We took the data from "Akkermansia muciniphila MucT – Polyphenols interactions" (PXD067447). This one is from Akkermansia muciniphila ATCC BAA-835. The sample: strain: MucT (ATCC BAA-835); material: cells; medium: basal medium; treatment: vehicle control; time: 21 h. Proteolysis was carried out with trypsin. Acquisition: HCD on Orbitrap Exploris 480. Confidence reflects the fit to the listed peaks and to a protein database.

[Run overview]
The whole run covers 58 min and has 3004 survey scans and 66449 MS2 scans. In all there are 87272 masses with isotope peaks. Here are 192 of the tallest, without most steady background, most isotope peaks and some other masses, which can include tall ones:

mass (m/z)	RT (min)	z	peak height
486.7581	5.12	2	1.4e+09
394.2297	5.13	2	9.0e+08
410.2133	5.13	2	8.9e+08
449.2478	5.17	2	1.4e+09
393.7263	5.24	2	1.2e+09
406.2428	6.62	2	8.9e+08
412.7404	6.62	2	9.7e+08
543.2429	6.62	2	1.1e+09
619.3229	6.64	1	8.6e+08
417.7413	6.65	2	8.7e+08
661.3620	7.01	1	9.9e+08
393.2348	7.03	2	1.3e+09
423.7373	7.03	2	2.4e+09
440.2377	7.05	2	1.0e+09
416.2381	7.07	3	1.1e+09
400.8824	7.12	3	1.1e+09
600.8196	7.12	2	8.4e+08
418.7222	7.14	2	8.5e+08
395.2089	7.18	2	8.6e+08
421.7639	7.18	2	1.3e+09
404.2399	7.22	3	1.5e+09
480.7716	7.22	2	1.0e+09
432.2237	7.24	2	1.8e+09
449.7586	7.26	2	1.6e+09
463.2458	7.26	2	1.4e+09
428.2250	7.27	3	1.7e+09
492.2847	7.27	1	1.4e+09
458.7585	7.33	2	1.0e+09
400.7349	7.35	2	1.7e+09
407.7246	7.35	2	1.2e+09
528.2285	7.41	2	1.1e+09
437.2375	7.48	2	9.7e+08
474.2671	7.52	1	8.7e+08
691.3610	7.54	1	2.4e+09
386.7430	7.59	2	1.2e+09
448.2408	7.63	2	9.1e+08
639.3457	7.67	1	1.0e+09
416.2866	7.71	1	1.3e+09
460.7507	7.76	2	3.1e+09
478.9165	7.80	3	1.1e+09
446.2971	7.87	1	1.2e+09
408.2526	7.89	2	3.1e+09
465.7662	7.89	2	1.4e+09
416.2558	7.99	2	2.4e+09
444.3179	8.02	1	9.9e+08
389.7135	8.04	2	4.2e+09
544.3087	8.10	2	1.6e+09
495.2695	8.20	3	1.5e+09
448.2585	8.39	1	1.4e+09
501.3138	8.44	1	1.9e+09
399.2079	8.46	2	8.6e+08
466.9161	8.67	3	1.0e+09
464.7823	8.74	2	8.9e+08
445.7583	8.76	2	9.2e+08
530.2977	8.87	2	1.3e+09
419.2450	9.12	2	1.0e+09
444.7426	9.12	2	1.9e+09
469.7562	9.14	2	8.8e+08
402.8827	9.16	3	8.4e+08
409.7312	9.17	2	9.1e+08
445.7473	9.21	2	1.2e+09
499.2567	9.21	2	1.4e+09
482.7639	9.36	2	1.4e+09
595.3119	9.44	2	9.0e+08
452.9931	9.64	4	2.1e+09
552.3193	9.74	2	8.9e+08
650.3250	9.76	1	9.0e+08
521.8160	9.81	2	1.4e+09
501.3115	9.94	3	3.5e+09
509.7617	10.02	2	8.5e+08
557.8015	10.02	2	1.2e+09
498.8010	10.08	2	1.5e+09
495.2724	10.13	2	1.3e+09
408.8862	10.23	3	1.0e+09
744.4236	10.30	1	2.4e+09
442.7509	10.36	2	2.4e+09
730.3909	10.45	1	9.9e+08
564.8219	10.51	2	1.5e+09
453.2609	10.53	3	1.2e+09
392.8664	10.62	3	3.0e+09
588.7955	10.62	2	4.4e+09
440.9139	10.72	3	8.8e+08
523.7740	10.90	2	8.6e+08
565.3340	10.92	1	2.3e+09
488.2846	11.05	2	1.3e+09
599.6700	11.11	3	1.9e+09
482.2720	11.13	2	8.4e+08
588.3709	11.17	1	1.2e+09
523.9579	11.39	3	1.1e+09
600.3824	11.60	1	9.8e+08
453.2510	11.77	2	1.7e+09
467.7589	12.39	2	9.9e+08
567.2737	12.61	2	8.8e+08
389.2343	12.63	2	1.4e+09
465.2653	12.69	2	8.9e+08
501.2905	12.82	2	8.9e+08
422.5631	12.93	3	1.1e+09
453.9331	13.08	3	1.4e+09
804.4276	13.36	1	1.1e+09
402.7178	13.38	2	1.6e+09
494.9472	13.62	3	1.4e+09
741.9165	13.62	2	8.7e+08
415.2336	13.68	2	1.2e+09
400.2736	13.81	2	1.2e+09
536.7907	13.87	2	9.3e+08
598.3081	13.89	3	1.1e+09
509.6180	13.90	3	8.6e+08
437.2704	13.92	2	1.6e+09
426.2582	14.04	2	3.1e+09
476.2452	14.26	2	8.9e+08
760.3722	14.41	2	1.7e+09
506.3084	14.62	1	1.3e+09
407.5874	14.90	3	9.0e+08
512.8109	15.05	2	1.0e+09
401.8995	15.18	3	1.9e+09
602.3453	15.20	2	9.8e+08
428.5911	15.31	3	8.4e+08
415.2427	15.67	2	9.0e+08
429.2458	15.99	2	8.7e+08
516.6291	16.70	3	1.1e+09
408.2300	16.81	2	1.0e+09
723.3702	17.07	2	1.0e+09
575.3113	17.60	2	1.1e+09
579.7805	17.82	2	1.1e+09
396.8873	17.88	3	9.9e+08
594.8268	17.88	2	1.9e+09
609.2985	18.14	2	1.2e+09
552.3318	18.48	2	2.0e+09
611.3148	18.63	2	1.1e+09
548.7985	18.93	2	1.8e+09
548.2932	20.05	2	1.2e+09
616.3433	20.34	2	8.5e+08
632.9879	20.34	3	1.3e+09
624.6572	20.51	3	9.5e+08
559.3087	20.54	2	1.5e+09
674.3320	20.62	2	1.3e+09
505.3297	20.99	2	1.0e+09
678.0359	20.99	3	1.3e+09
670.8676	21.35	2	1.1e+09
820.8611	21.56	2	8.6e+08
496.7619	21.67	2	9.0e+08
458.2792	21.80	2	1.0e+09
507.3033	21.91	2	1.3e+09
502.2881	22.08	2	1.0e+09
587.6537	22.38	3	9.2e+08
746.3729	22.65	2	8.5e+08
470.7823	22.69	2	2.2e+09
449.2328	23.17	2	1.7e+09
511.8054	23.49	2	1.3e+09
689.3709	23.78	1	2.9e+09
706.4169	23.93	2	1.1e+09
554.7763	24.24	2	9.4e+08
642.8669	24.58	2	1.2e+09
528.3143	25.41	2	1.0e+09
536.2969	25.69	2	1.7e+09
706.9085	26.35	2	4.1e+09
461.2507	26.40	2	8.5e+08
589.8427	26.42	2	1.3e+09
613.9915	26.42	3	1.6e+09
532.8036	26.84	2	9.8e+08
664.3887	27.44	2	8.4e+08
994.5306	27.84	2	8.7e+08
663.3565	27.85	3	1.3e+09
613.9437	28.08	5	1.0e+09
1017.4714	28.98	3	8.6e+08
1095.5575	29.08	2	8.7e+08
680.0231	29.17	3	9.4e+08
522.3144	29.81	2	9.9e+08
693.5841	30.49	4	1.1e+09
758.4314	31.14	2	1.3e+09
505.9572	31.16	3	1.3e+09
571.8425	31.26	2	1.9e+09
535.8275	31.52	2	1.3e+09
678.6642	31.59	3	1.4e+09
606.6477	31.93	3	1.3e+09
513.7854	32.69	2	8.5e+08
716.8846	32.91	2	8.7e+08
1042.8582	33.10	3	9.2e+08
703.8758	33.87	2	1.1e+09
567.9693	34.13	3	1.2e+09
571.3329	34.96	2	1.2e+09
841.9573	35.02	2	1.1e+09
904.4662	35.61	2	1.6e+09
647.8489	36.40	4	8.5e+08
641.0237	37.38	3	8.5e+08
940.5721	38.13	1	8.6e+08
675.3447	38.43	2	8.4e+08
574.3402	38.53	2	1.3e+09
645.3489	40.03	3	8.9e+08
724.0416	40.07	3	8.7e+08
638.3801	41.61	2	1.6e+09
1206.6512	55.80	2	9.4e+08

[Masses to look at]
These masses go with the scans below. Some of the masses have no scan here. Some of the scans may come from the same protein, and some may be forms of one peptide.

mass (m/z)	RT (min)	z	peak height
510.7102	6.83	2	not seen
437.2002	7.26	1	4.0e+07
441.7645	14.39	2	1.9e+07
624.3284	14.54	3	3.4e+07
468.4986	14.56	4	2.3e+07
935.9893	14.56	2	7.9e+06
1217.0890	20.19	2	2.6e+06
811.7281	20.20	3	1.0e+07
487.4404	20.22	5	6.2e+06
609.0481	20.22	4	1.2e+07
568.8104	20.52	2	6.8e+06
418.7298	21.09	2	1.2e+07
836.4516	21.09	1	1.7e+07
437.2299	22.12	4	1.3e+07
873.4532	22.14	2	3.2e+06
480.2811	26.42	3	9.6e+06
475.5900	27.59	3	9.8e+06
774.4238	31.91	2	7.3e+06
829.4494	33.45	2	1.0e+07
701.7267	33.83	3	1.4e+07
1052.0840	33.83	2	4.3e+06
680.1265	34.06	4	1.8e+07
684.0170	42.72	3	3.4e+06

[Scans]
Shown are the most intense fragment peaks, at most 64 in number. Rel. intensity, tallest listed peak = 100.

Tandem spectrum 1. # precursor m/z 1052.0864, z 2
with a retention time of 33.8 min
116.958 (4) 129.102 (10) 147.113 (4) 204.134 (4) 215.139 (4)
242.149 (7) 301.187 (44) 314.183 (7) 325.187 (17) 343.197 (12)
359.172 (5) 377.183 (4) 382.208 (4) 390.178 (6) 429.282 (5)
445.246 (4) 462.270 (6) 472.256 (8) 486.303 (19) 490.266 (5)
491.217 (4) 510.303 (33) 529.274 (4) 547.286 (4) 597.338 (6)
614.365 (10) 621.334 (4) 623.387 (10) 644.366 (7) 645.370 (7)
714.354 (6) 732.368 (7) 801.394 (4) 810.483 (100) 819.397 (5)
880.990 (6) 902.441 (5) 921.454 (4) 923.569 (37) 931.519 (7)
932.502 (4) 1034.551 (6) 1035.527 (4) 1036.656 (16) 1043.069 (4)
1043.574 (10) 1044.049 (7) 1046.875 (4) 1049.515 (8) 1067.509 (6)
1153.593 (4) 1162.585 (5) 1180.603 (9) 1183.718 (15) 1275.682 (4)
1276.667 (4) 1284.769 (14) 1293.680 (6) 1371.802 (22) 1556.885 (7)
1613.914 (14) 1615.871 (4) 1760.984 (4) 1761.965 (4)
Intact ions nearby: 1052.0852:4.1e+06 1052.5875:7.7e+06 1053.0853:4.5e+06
Likeliest peptide: AGITFGGQSTFILPVQGKPGK (confidence 99%)
Source protein: Beta-glucanase (Amuc_0697, B2UPZ9)
Fragment annotation: 147.113 (y1+) | 204.134 (y2+) | 301.187 (y3+) | 429.282 (y4+) | 486.303 (y5+) | 614.365 (y6+) | 810.483 (y8+) | 923.569 (y9+) | 1036.656 (y10+) | 1183.718 (y11+) | 1284.769 (y12+) | 1371.802 (y13+) | 1556.885 (y15+) | 1613.914 (y16+) | 1760.984 (y17+) | 880.990 (y17++) | 931.519 (y18++) | 242.149 (b3+) | 343.197 (b4+) | 490.266 (b5+) | 547.286 (b6+) | 732.368 (b8+) | 819.397 (b9+) | 1067.509 (b11+) | 1180.603 (b12+) | 1293.680 (b13+) | 129.102 (y1-H2O+) | 597.338 (y6-NH3+) | 325.187 (b4-H2O+) | 472.256 (b5-H2O+) | 529.274 (b6-H2O+) | 714.354 (b8-H2O+) | 801.394 (b9-H2O+) | 902.441 (b10-H2O+) | 1049.515 (b11-H2O+) | 1162.585 (b12-H2O+) | 1275.682 (b13-H2O+) | 1276.667 (b13-NH3+) | 462.270 (a5+) | 1043.069 (precursor-H2O++) | 1043.574 (precursor-NH3++) | 215.139 (int IT) | 314.183 (int QGK) | 382.208 (int PVQG) | 390.178 (int FGGQ) | 510.303 (int PVQGK)

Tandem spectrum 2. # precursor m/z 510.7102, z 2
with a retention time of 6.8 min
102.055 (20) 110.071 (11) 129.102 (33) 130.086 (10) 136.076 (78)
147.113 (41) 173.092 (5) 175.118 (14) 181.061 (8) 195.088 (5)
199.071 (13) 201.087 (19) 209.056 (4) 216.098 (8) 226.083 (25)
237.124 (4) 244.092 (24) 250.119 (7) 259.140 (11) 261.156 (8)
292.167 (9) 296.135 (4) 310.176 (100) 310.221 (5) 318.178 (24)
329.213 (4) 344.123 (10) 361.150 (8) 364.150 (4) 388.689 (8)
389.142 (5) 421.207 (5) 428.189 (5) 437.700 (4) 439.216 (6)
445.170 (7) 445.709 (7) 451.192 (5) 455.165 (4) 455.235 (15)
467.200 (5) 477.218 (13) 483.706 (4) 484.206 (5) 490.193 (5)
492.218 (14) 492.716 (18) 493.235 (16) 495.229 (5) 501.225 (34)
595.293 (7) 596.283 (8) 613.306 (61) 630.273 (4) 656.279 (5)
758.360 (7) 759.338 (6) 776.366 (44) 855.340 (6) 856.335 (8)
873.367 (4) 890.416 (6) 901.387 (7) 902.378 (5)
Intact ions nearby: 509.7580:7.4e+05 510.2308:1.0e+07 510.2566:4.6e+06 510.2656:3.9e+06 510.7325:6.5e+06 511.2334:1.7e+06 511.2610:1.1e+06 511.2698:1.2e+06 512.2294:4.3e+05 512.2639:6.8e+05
Likeliest peptide: unknown
Part of the spectrum fits: ENYTGHGNK, 2+, precursor 510.23. Ions: 147.113 (y1+) | 244.092 (b2+) | 261.156 (y2+) | 318.178 (y3+) | 455.235 (y4+) | 613.306 (y6+) | 776.366 (y7+) | 890.416 (y8+)

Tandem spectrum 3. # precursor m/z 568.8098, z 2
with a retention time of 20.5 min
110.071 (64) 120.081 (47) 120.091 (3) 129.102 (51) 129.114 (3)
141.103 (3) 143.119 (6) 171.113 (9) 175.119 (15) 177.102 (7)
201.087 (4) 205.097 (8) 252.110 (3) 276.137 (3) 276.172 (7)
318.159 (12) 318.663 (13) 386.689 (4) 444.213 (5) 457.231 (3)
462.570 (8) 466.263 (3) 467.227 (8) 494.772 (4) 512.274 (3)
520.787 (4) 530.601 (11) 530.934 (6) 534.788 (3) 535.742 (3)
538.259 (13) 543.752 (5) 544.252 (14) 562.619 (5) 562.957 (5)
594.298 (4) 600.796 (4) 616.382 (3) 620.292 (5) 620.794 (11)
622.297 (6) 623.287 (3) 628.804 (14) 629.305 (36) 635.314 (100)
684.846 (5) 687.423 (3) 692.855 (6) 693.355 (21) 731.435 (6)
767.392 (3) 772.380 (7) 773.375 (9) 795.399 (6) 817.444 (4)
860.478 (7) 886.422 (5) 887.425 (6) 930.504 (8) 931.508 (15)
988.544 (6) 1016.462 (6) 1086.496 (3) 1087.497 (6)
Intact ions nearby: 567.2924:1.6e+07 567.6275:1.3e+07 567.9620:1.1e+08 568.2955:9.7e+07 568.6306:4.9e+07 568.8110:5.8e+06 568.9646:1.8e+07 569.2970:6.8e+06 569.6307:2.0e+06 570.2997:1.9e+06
Likeliest peptide: FGAELDRLSK picked at isotope +1 (confidence 40%)
Source protein: Magnesium transport protein CorA (Amuc_1204, B2URE4), if the peptide is right
Fragment annotation: 731.435 (y6+) | 860.478 (y7+) | 931.508 (y8+) | 466.263 (y8++) | 988.544 (y9+) | 494.772 (y9++) | 205.097 (b2+) | 276.137 (b3+) | 129.102 (y1-H2O+) | 386.689 (b7-NH3++) | 177.102 (a2+) | 120.081 (Imm-F) | 129.114 (Imm-R)

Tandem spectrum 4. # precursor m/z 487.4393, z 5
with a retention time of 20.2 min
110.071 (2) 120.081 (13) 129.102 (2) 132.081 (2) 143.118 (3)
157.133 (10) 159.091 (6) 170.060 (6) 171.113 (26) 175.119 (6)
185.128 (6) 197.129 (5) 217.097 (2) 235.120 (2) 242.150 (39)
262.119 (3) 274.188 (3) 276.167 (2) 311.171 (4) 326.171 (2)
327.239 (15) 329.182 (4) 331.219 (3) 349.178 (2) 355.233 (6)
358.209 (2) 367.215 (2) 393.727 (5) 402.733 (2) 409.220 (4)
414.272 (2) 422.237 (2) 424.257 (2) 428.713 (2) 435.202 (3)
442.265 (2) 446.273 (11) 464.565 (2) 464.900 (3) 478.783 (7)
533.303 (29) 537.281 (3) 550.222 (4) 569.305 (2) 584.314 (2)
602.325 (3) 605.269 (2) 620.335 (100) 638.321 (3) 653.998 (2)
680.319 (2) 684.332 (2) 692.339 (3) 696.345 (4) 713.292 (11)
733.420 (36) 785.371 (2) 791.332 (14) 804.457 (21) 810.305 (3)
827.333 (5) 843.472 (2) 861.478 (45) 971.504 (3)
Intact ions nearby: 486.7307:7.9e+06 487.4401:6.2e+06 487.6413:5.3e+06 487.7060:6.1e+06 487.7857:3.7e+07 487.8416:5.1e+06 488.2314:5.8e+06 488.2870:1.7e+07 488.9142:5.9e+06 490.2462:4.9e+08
Likeliest peptide: WATDSRPIDPEGHPHVTQFSR (confidence 90%)
Source protein: Queuine tRNA-ribosyltransferase (tgt, B2UMR2)
Fragment annotation: 175.119 (y1+) | 409.220 (y3+) | 537.281 (y4+) | 638.321 (y5+) | 971.504 (y8+) | 696.345 (y12++) | 464.565 (y12+++) | 653.998 (y17+++) | 692.339 (y18+++) | 110.071 (Imm-H) | 120.081 (Imm-F) | 159.091 (Imm-W) | 464.900 (y12+++ isotope)

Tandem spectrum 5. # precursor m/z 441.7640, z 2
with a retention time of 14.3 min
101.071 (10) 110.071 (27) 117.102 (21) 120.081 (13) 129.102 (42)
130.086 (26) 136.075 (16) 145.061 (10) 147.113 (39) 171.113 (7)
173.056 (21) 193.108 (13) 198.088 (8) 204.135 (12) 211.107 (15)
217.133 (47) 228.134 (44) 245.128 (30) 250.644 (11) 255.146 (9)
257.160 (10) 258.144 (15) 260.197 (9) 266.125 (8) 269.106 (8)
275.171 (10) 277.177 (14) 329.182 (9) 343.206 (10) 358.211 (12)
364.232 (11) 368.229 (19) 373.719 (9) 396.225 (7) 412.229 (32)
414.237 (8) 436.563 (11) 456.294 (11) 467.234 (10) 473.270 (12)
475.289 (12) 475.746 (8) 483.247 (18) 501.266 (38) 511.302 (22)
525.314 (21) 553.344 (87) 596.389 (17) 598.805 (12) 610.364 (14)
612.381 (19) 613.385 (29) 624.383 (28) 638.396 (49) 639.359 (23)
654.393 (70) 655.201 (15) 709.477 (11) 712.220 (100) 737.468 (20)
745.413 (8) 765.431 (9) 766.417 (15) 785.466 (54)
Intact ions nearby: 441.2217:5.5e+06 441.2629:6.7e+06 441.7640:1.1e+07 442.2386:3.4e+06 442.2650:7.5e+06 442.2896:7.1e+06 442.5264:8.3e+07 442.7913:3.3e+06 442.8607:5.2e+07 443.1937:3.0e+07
Likeliest peptide: PFILHQK (confidence 99%)
Source protein: Queuine tRNA-ribosyltransferase (tgt, B2UMR2)
Fragment annotation: 147.113 (y1+) | 275.171 (y2+) | 412.229 (y3+) | 525.314 (y4+) | 638.396 (y5+) | 785.466 (y6+) | 245.128 (b2+) | 358.211 (b3+) | 129.102 (y1-H2O+) | 130.086 (y1-NH3+) | 257.160 (y2-H2O+) | 258.144 (y2-NH3+) | 217.133 (a2+) | 364.232 (int ILH) | 511.302 (int FILH) | 101.071 (Imm-Q) | 110.071 (Imm-H) | 120.081 (Imm-F)
Another precursor seems to contribute: VQTPLAPR, 2+, precursor 441.26. Ions: 228.134 (b2+) | 329.182 (b3+) | 343.206 (y3+) | 456.294 (y4+) | 553.344 (y5+) | 654.393 (y6+)

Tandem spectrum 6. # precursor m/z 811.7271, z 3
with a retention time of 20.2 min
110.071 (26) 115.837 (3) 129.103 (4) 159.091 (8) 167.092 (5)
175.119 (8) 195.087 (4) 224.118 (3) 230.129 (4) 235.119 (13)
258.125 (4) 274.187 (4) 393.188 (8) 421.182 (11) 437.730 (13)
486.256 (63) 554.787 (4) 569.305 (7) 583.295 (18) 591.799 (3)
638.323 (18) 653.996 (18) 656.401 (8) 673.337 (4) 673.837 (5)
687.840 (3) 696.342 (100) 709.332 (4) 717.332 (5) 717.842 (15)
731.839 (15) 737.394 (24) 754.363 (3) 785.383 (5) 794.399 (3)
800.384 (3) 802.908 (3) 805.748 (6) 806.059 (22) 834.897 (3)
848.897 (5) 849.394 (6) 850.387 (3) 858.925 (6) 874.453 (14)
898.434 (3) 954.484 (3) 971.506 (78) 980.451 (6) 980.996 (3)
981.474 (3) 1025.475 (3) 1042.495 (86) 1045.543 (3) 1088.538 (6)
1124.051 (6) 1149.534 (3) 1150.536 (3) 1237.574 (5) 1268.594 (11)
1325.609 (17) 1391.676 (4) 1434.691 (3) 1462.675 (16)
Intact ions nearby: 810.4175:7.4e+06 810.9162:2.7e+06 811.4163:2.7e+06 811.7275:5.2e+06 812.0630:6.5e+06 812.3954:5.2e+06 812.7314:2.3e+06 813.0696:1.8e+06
The same neutral mass as scan 4, in a different charge state and at about the same time. The peaks in common include scan 4's y1+, y5+, y8+ and y12++.
Likeliest peptide: WATDSRPIDPEGHPHVTQFSR (confidence 99%)
Source protein: Queuine tRNA-ribosyltransferase (tgt, B2UMR2)
Fragment annotation: 175.119 (y1+) | 638.323 (y5+) | 737.394 (y6+) | 874.453 (y7+) | 437.730 (y7++) | 971.506 (y8+) | 486.256 (y8++) | 554.787 (y9++) | 583.295 (y10++) | 1391.676 (y12+) | 696.342 (y12++) | 858.925 (y15++) | 1088.538 (y19++) | 1124.051 (y20++) | 258.125 (b2+) | 717.332 (b6+) | 1042.495 (b9+) | 1268.594 (b11+) | 1325.609 (b12+) | 1462.675 (b13+) | 731.839 (b13++) | 848.897 (b15++) | 898.434 (b16++) | 954.484 (y8-NH3+) | 687.840 (y12-NH3++) | 1025.475 (b9-NH3+) | 230.129 (a2+) | 806.059 (precursor-NH3+++) | 167.092 (int GH-CO) | 195.087 (int GH) | 235.119 (int HP) | 421.182 (int PEGH) | 110.071 (Imm-H) | 159.091 (Imm-W) | 849.394 (b15++ isotope)

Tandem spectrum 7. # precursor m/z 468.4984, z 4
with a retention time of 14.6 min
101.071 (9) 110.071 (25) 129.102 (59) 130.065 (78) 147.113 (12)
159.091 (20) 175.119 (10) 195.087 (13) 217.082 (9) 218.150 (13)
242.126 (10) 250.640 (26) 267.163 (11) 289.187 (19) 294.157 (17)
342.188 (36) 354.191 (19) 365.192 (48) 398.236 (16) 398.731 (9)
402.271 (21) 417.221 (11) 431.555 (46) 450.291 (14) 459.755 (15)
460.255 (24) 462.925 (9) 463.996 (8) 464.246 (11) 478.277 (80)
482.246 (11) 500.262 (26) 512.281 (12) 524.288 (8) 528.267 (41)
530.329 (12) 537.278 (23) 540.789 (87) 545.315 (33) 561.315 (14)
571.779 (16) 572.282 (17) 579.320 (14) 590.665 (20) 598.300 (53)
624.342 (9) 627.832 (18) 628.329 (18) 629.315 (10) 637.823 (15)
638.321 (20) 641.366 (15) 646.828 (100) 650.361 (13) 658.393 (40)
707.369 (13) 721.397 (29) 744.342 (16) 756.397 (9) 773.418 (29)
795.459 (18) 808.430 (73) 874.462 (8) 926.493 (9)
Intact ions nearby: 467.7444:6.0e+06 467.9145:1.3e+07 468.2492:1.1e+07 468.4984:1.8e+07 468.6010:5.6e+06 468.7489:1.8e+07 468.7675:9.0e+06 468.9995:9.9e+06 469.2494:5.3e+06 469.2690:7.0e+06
Likeliest peptide: HGVALTPDGPMHIKNQR (confidence 99%)
Source protein: Queuine tRNA-ribosyltransferase (tgt, B2UMR2)
Fragment annotation: 175.119 (y1+) | 417.221 (y3+) | 545.315 (y4+) | 658.393 (y5+) | 795.459 (y6+) | 398.236 (y6++) | 926.493 (y7+) | 512.281 (y8++) | 540.789 (y9++) | 598.300 (y10++) | 646.828 (y11++) | 431.555 (y11+++) | 195.087 (b2+) | 294.157 (b3+) | 365.192 (b4+) | 478.277 (b5+) | 579.320 (b6+) | 641.366 (y5-NH3+) | 637.823 (y11-H2O++) | 638.321 (y11-NH3++) | 561.315 (b6-H2O+) | 463.996 (precursor-H2O++++) | 464.246 (precursor-NH3++++) | 101.071 (Imm-Q) | 110.071 (Imm-H)
Another precursor seems to contribute: RGQWTDQQLAAK, 3+, precursor 467.91. Ions: 147.113 (y1+) | 218.150 (y2+) | 289.187 (y3+) | 342.188 (b3+) | 402.271 (y4+) | 528.267 (b4+) | 530.329 (y5+) | 629.315 (b5+) | 744.342 (b6+) | 773.418 (y7+) | 874.462 (y8+)

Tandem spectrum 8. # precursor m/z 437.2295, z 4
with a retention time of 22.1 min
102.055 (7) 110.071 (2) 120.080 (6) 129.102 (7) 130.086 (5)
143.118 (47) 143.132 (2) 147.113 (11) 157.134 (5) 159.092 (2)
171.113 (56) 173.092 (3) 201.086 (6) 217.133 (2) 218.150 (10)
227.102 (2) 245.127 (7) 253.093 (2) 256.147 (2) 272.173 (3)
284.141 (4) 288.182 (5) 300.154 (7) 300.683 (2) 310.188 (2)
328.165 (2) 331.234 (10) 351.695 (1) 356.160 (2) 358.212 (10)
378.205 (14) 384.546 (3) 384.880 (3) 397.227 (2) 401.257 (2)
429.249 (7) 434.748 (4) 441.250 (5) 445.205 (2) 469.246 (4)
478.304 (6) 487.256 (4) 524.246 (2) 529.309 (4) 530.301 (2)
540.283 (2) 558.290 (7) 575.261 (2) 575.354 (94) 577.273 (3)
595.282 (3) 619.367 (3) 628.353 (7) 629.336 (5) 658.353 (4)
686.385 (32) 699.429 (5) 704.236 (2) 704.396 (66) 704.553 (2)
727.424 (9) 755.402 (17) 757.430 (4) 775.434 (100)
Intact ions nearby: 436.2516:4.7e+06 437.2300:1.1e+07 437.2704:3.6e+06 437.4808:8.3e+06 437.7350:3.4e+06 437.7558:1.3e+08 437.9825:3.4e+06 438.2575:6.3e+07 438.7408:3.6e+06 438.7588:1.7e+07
Likeliest peptide: AIDHSAPWLPEEKPR (confidence 90%)
Source protein: Queuine tRNA-ribosyltransferase (tgt, B2UMR2)
Fragment annotation: 272.173 (y2+) | 529.309 (y4+) | 658.353 (y5+) | 755.402 (y6+) | 378.205 (y6++) | 434.748 (y7++) | 384.546 (y9+++) | 300.154 (b3+) | 524.246 (b5+) | 595.282 (b6+) | 577.273 (b6-H2O+) | 157.134 (a2+) | 102.055 (Imm-E) | 110.071 (Imm-H) | 159.092 (Imm-W) | 384.880 (y9+++ isotope)
Another precursor seems to contribute: VAEPFLAK, 2+, precursor 437.76. Ions: 147.113 (y1+) | 171.113 (b2+) | 218.150 (y2+) | 331.234 (y3+) | 478.304 (y4+) | 575.354 (y5+) | 704.396 (y6+) | 775.434 (y7+)

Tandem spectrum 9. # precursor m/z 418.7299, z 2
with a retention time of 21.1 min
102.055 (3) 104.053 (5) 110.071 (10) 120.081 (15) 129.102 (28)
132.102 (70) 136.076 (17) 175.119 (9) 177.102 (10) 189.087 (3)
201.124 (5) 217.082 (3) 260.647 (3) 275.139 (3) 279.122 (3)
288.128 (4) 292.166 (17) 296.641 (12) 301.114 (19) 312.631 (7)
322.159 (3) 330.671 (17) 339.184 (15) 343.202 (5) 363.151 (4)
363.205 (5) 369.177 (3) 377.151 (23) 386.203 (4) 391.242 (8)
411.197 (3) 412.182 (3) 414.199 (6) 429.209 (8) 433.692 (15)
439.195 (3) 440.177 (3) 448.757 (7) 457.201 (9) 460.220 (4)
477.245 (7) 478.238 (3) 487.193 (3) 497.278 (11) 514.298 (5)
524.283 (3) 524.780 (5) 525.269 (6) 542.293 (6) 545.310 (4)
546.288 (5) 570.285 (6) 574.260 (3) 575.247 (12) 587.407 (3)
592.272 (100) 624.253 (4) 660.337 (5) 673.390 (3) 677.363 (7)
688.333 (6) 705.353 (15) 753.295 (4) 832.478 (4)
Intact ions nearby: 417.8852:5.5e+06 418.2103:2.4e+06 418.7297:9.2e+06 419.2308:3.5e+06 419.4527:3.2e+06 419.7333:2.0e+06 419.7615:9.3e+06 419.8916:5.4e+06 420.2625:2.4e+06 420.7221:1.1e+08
Likeliest peptide: YKANDIL (confidence 99%)
Source protein: Queuine tRNA-ribosyltransferase (tgt, B2UMR2)
Fragment annotation: 132.102 (y1+) | 673.390 (y6+) | 292.166 (b2+) | 363.205 (b3+) | 477.245 (b4+) | 592.272 (b5+) | 296.641 (b5++) | 705.353 (b6+) | 275.139 (b2-NH3+) | 460.220 (b4-NH3+) | 574.260 (b5-H2O+) | 575.247 (b5-NH3+) | 288.128 (b5-NH3++) | 688.333 (b6-NH3+) | 677.363 (a6+) | 301.114 (int AND) | 414.199 (int ANDI) | 429.209 (int KAND) | 136.076 (Imm-Y)

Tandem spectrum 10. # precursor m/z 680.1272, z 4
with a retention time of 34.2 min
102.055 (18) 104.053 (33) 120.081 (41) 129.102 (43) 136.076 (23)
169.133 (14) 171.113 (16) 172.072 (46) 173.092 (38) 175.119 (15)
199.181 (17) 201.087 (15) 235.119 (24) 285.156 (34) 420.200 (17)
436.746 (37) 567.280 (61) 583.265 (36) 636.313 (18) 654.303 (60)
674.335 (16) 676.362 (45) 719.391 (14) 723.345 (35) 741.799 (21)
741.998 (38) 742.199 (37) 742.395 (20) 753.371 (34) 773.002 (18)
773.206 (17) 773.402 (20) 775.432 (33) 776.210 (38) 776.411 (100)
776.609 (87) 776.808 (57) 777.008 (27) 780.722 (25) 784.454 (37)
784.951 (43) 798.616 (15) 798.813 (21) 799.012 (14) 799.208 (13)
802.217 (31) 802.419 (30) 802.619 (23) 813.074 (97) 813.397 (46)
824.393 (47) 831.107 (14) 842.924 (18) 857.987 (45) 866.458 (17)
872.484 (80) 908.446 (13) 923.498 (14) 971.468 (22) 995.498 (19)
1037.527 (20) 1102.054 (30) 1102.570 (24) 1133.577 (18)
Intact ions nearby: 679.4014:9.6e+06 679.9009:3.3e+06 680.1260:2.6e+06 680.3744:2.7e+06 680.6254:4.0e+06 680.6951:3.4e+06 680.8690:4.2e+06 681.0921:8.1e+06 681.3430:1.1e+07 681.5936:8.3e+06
Likeliest peptide: LGSLELPHGRVPTPIFMPVGTQGSVK (confidence 60%)
Source protein: Queuine tRNA-ribosyltransferase (tgt, B2UMR2), if the peptide is right
Fragment annotation: 676.362 (y7+) | 775.432 (y8+) | 872.484 (y9+) | 436.746 (y9++) | 171.113 (b2+) | 784.454 (b15++) | 857.987 (b16++) | 129.102 (y1-H2O+) | 1133.577 (y11-NH3+) | 719.391 (b14-NH3++) | 102.055 (Imm-E) | 104.053 (Imm-M) | 120.081 (Imm-F) | 784.951 (b15++ isotope)
Another precursor seems to contribute: NGIPHEGMYTKQELKELVAYCAAR, 4+, precursor 681.09. Ions: 172.072 (b2+) | 175.119 (y1+) | 285.156 (b3+) | 420.200 (y4+) | 583.265 (y5+) | 654.303 (y6+) | 753.371 (y7+) | 866.458 (y8+) | 995.498 (y9+)

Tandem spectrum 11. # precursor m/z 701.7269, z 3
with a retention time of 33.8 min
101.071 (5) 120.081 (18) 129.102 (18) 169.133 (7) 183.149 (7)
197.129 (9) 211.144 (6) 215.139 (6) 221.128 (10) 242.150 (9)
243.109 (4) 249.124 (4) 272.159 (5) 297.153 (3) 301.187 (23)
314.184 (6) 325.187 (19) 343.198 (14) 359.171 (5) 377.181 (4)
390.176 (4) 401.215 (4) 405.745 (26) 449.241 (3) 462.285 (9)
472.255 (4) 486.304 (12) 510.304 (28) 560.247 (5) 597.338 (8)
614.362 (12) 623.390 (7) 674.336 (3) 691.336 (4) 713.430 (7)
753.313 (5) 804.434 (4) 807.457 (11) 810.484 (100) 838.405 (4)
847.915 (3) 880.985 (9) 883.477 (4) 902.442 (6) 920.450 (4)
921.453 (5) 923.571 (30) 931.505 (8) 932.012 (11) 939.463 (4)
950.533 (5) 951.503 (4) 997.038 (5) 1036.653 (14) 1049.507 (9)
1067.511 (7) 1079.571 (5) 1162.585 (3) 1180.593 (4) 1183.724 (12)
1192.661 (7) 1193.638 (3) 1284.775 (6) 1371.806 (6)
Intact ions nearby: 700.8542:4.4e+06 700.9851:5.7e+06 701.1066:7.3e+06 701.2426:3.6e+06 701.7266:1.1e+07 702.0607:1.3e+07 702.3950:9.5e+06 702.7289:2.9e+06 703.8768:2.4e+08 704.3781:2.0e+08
Same neutral mass as scan 1, in a different charge state and at about the same time. Shared peaks include that scan's y8+, y9+, y10+, y11+, y12+, y13+, y17++ and y18++.
Likeliest peptide: AGITFGGQSTFILPVQGKPGK (confidence 99%)
Source protein: Beta-glucanase (Amuc_0697, B2UPZ9)
Fragment annotation: 301.187 (y3+) | 486.304 (y5+) | 614.362 (y6+) | 713.430 (y7+) | 810.484 (y8+) | 405.745 (y8++) | 923.571 (y9+) | 462.285 (y9++) | 1036.653 (y10+) | 1183.724 (y11+) | 1284.775 (y12+) | 1371.806 (y13+) | 807.457 (y16++) | 880.985 (y17++) | 931.505 (y18++) | 242.150 (b3+) | 343.198 (b4+) | 920.450 (b10+) | 1067.511 (b11+) | 1180.593 (b12+) | 950.533 (b19++) | 129.102 (y1-H2O+) | 597.338 (y6-NH3+) | 325.187 (b4-H2O+) | 472.255 (b5-H2O+) | 902.442 (b10-H2O+) | 1049.507 (b11-H2O+) | 1162.585 (b12-H2O+) | 101.071 (a2+) | 169.133 (int PV-CO) | 183.149 (int LP-CO) | 197.129 (int PV) | 211.144 (int LP) | 215.139 (int IT) | 221.128 (int TF-CO) | 243.109 (int GGQ) | 249.124 (int TF) | 272.159 (int GIT) | 314.184 (int QGK) | 390.176 (int FGGQ) | 449.241 (int STFI) | 510.304 (int PVQGK) | 120.081 (Imm-F) | 921.453 (b10+ isotope) | 932.012 (y18++ isotope)

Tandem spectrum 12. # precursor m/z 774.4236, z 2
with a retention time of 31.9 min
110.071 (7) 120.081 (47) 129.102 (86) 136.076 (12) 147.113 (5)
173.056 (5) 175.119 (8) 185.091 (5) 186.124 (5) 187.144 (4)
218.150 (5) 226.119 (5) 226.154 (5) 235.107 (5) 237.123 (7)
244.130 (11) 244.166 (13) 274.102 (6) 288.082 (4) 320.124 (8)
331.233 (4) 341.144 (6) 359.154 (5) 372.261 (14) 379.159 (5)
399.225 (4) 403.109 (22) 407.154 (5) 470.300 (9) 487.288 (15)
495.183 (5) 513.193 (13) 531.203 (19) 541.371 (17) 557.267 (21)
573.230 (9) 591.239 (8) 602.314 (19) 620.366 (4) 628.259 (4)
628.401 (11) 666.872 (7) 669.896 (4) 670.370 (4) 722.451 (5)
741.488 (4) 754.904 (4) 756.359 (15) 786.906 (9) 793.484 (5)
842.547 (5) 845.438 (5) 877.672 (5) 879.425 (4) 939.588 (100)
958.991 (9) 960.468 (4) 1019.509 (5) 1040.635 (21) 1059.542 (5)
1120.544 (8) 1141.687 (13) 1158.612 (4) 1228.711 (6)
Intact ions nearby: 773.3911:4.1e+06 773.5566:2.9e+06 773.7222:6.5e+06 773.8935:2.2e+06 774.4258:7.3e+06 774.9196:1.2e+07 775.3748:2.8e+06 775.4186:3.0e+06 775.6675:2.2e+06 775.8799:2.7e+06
Likeliest peptide: GDFSTTPTLSPILAK (confidence 99%)
Source protein: SAM-dependent methyltransferase (Amuc_2151, B2UPT1)
Fragment annotation: 147.113 (y1+) | 218.150 (y2+) | 331.233 (y3+) | 541.371 (y5+) | 628.401 (y6+) | 741.488 (y7+) | 939.588 (y9+) | 470.300 (y9++) | 1040.635 (y10+) | 1141.687 (y11+) | 1228.711 (y12+) | 173.056 (b2+) | 320.124 (b3+) | 407.154 (b4+) | 129.102 (y1-H2O+) | 591.239 (b6-H2O+) | 379.159 (a4+) | 399.225 (int PTLS) | 120.081 (Imm-F)

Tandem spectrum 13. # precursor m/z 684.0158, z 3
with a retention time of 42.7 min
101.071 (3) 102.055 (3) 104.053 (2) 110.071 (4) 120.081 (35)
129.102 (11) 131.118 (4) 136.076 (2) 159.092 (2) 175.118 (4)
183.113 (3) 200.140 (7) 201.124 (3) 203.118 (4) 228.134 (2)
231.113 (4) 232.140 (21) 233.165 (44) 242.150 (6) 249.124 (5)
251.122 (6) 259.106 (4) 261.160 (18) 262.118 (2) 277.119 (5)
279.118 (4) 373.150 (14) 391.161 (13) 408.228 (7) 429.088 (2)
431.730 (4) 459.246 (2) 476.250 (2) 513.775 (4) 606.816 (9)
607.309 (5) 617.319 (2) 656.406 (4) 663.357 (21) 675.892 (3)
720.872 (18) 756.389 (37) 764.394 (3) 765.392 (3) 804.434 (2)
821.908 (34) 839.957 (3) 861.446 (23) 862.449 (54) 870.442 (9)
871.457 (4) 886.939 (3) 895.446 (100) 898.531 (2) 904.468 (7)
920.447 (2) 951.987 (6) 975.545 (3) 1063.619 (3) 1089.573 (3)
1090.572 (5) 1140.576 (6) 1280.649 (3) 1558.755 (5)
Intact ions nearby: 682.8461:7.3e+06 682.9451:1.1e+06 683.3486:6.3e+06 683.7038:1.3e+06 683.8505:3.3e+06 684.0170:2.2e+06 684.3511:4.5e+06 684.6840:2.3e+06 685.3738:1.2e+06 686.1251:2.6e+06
Likeliest peptide: FIFMADIWRPQNAIDGR (confidence 99%)
Source protein: Beta-glucanase (Amuc_0697, B2UPZ9)
Fragment annotation: 175.118 (y1+) | 232.140 (y2+) | 870.442 (y8+) | 513.775 (y9++) | 606.816 (y10++) | 663.357 (y11++) | 720.872 (y12++) | 756.389 (y13++) | 821.908 (y14++) | 895.446 (y15++) | 951.987 (y16++) | 261.160 (b2+) | 408.228 (b3+) | 886.939 (y15-NH3++) | 233.165 (a2+) | 251.122 (int FM-CO) | 279.118 (int FM) | 101.071 (Imm-Q) | 104.053 (Imm-M) | 120.081 (Imm-F) | 159.092 (Imm-W)

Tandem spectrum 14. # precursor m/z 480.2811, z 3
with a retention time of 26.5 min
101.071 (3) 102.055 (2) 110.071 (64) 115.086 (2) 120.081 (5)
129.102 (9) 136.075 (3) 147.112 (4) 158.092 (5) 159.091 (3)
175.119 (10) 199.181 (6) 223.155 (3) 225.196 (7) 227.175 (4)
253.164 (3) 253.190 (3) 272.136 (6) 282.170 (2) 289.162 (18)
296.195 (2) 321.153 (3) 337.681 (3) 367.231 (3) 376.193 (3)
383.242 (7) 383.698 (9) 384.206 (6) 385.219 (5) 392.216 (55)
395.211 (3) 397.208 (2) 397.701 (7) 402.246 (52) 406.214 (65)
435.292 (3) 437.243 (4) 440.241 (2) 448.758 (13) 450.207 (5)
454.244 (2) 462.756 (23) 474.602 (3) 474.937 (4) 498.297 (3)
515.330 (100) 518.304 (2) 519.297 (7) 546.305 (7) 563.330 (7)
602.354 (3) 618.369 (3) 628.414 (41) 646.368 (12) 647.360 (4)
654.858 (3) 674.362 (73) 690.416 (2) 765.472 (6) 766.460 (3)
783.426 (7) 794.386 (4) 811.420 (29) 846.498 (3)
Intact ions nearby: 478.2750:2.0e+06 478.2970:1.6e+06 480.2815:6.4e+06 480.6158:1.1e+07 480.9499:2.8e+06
Likeliest peptide: LREFQHLLLGGR (confidence 99%)
Source protein: SAM-dependent methyltransferase (Amuc_2151, B2UPT1)
Fragment annotation: 175.119 (y1+) | 289.162 (y3+) | 402.246 (y4+) | 515.330 (y5+) | 628.414 (y6+) | 765.472 (y7+) | 383.242 (y7++) | 546.305 (b4+) | 674.362 (b5+) | 337.681 (b5++) | 811.420 (b6+) | 406.214 (b6++) | 462.756 (b7++) | 519.297 (b8++) | 158.092 (y1-NH3+) | 272.136 (y3-NH3+) | 385.219 (y4-NH3+) | 654.858 (y11-NH3++) | 253.164 (b2-NH3+) | 397.208 (b6-H2O++) | 397.701 (b6-NH3++) | 454.244 (b7-NH3++) | 518.304 (a4+) | 646.368 (a5+) | 783.426 (a6+) | 474.602 (precursor-NH3+++) | 199.181 (int LL-CO) | 227.175 (int LL) | 101.071 (Imm-Q) | 102.055 (Imm-E) | 110.071 (Imm-H) | 120.081 (Imm-F) | 474.937 (precursor-NH3+++ isotope)

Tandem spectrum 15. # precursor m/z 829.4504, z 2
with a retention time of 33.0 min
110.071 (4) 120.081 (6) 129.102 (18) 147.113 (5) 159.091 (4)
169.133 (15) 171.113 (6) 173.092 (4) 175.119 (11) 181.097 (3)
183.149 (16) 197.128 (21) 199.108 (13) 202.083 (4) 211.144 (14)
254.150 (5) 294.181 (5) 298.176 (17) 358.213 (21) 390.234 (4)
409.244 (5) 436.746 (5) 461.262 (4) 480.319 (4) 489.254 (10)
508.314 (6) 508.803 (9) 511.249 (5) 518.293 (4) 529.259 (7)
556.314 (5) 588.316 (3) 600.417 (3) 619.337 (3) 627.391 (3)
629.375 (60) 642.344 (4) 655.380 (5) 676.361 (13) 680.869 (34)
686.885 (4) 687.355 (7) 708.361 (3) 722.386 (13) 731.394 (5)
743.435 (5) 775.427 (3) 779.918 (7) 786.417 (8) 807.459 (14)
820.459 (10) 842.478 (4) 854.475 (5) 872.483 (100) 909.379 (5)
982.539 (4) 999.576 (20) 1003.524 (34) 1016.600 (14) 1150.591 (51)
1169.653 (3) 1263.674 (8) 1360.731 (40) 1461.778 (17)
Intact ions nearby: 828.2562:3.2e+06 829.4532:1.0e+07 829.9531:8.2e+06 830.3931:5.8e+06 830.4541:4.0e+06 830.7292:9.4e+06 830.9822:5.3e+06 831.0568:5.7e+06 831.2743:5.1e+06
Likeliest peptide: VPTPIFMPVGTQGSVK (confidence 99%)
Source protein: Queuine tRNA-ribosyltransferase (tgt, B2UMR2)
Fragment annotation: 147.113 (y1+) | 390.234 (y4+) | 518.293 (y5+) | 619.337 (y6+) | 676.361 (y7+) | 775.427 (y8+) | 872.483 (y9+) | 436.746 (y9++) | 1003.524 (y10+) | 1150.591 (y11+) | 1263.674 (y12+) | 1360.731 (y13+) | 680.869 (y13++) | 1461.778 (y14+) | 731.394 (y14++) | 779.918 (y15++) | 197.128 (b2+) | 298.176 (b3+) | 508.314 (b5+) | 655.380 (b6+) | 786.417 (b7+) | 982.539 (b9+) | 129.102 (y1-H2O+) | 854.475 (y9-H2O+) | 722.386 (y14-H2O++) | 169.133 (a2+) | 480.319 (a5+) | 627.391 (a6+) | 171.113 (int PT-CO) | 181.097 (int PT-H2O) | 183.149 (int PI-CO) | 199.108 (int PT) | 211.144 (int PI) | 254.150 (int PVG) | 358.213 (int PIF) | 409.244 (int PTPI) | 489.254 (int PIFM) | 556.314 (int PTPIF) | 687.355 (int PTPIFM) | 120.081 (Imm-F)

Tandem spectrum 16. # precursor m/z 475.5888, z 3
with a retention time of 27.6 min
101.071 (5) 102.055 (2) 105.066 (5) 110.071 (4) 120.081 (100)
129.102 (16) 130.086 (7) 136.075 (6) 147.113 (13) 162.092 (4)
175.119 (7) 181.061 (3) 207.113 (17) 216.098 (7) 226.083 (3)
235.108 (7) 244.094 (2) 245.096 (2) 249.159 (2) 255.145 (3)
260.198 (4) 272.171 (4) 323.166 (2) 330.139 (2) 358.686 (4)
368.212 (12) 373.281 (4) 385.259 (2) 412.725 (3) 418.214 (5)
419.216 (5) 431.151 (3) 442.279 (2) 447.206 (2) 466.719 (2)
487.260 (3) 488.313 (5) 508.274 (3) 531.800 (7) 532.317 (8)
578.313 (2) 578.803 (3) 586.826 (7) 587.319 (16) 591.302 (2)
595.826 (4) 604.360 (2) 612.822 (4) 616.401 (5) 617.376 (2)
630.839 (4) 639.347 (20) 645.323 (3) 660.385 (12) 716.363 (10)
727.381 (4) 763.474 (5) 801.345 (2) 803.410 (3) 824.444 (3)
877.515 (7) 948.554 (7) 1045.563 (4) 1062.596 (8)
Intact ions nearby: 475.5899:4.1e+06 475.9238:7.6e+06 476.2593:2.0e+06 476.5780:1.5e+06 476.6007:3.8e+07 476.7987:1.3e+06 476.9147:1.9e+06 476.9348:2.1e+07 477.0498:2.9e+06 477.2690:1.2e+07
Likeliest peptide: FSQNANFKDLLK (confidence 99%)
Source protein: Uncharacterized protein (Amuc_0326, B2UMW0)
Fragment annotation: 147.113 (y1+) | 260.198 (y2+) | 373.281 (y3+) | 488.313 (y4+) | 616.401 (y5+) | 763.474 (y6+) | 877.515 (y7+) | 948.554 (y8+) | 1062.596 (y9+) | 531.800 (y9++) | 595.826 (y10++) | 639.347 (y11++) | 235.108 (b2+) | 129.102 (y1-H2O+) | 130.086 (y1-NH3+) | 1045.563 (y9-NH3+) | 586.826 (y10-H2O++) | 587.319 (y10-NH3++) | 630.839 (y11-NH3++) | 207.113 (a2+) | 216.098 (int SQ) | 330.139 (int SQN) | 101.071 (Imm-Q) | 120.081 (Imm-F)

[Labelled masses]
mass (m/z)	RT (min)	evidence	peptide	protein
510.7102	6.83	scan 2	unassigned	-
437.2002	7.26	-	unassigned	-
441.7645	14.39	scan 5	PFILHQK	tgt
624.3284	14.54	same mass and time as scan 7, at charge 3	HGVALTPDGPMHIKNQR	tgt
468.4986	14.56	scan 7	HGVALTPDGPMHIKNQR	tgt
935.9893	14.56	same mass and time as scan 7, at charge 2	HGVALTPDGPMHIKNQR	tgt
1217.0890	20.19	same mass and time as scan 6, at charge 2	WATDSRPIDPEGHPHVTQFSR	tgt
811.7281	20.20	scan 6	WATDSRPIDPEGHPHVTQFSR	tgt
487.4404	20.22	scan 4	WATDSRPIDPEGHPHVTQFSR	tgt
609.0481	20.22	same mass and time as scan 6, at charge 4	WATDSRPIDPEGHPHVTQFSR	tgt
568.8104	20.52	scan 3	FGAELDRLSK picked at isotope +1 (only a guess)	Magnesium transport protein CorA (B2URE4), if the peptide is right
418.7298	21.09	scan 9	YKANDIL	tgt
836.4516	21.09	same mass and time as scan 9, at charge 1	YKANDIL	tgt
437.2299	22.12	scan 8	AIDHSAPWLPEEKPR	tgt
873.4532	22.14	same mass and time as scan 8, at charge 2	AIDHSAPWLPEEKPR	tgt
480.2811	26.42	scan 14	LREFQHLLLGGR	SAM-dependent methyltransferase (B2UPT1)
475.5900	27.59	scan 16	FSQNANFKDLLK	Uncharacterized protein (B2UMW0)
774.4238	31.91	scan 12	GDFSTTPTLSPILAK	SAM-dependent methyltransferase (B2UPT1)
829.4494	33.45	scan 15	VPTPIFMPVGTQGSVK	tgt
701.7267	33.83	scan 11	AGITFGGQSTFILPVQGKPGK	Beta-glucanase (B2UPZ9)
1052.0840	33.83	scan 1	AGITFGGQSTFILPVQGKPGK	Beta-glucanase (B2UPZ9)
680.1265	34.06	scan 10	LGSLELPHGRVPTPIFMPVGTQGSVK (uncertain)	tgt, if the peptide is right
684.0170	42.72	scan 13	FIFMADIWRPQNAIDGR	Beta-glucanase (B2UPZ9)

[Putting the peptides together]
- Scans 1, 11 and 13: 2 peptides of Beta-glucanase (Amuc_0697, B2UPZ9). These scans cover residues 318-355 of its 381 residues.
- Scans 4, 5, 6, 7, 8, 9 and 15: 6 peptides of Queuine tRNA-ribosyltransferase (tgt, B2UMR2). These scans cover residues 2-8, 26-41, 234-248, 281-318 and 371-377 of its 377 residues. Scan 10 may belong here too.
- Scans 12 and 14: 2 peptides of SAM-dependent methyltransferase (Amuc_2151, B2UPT1). These scans cover residues 44-58 and 114-125 of its 340 residues.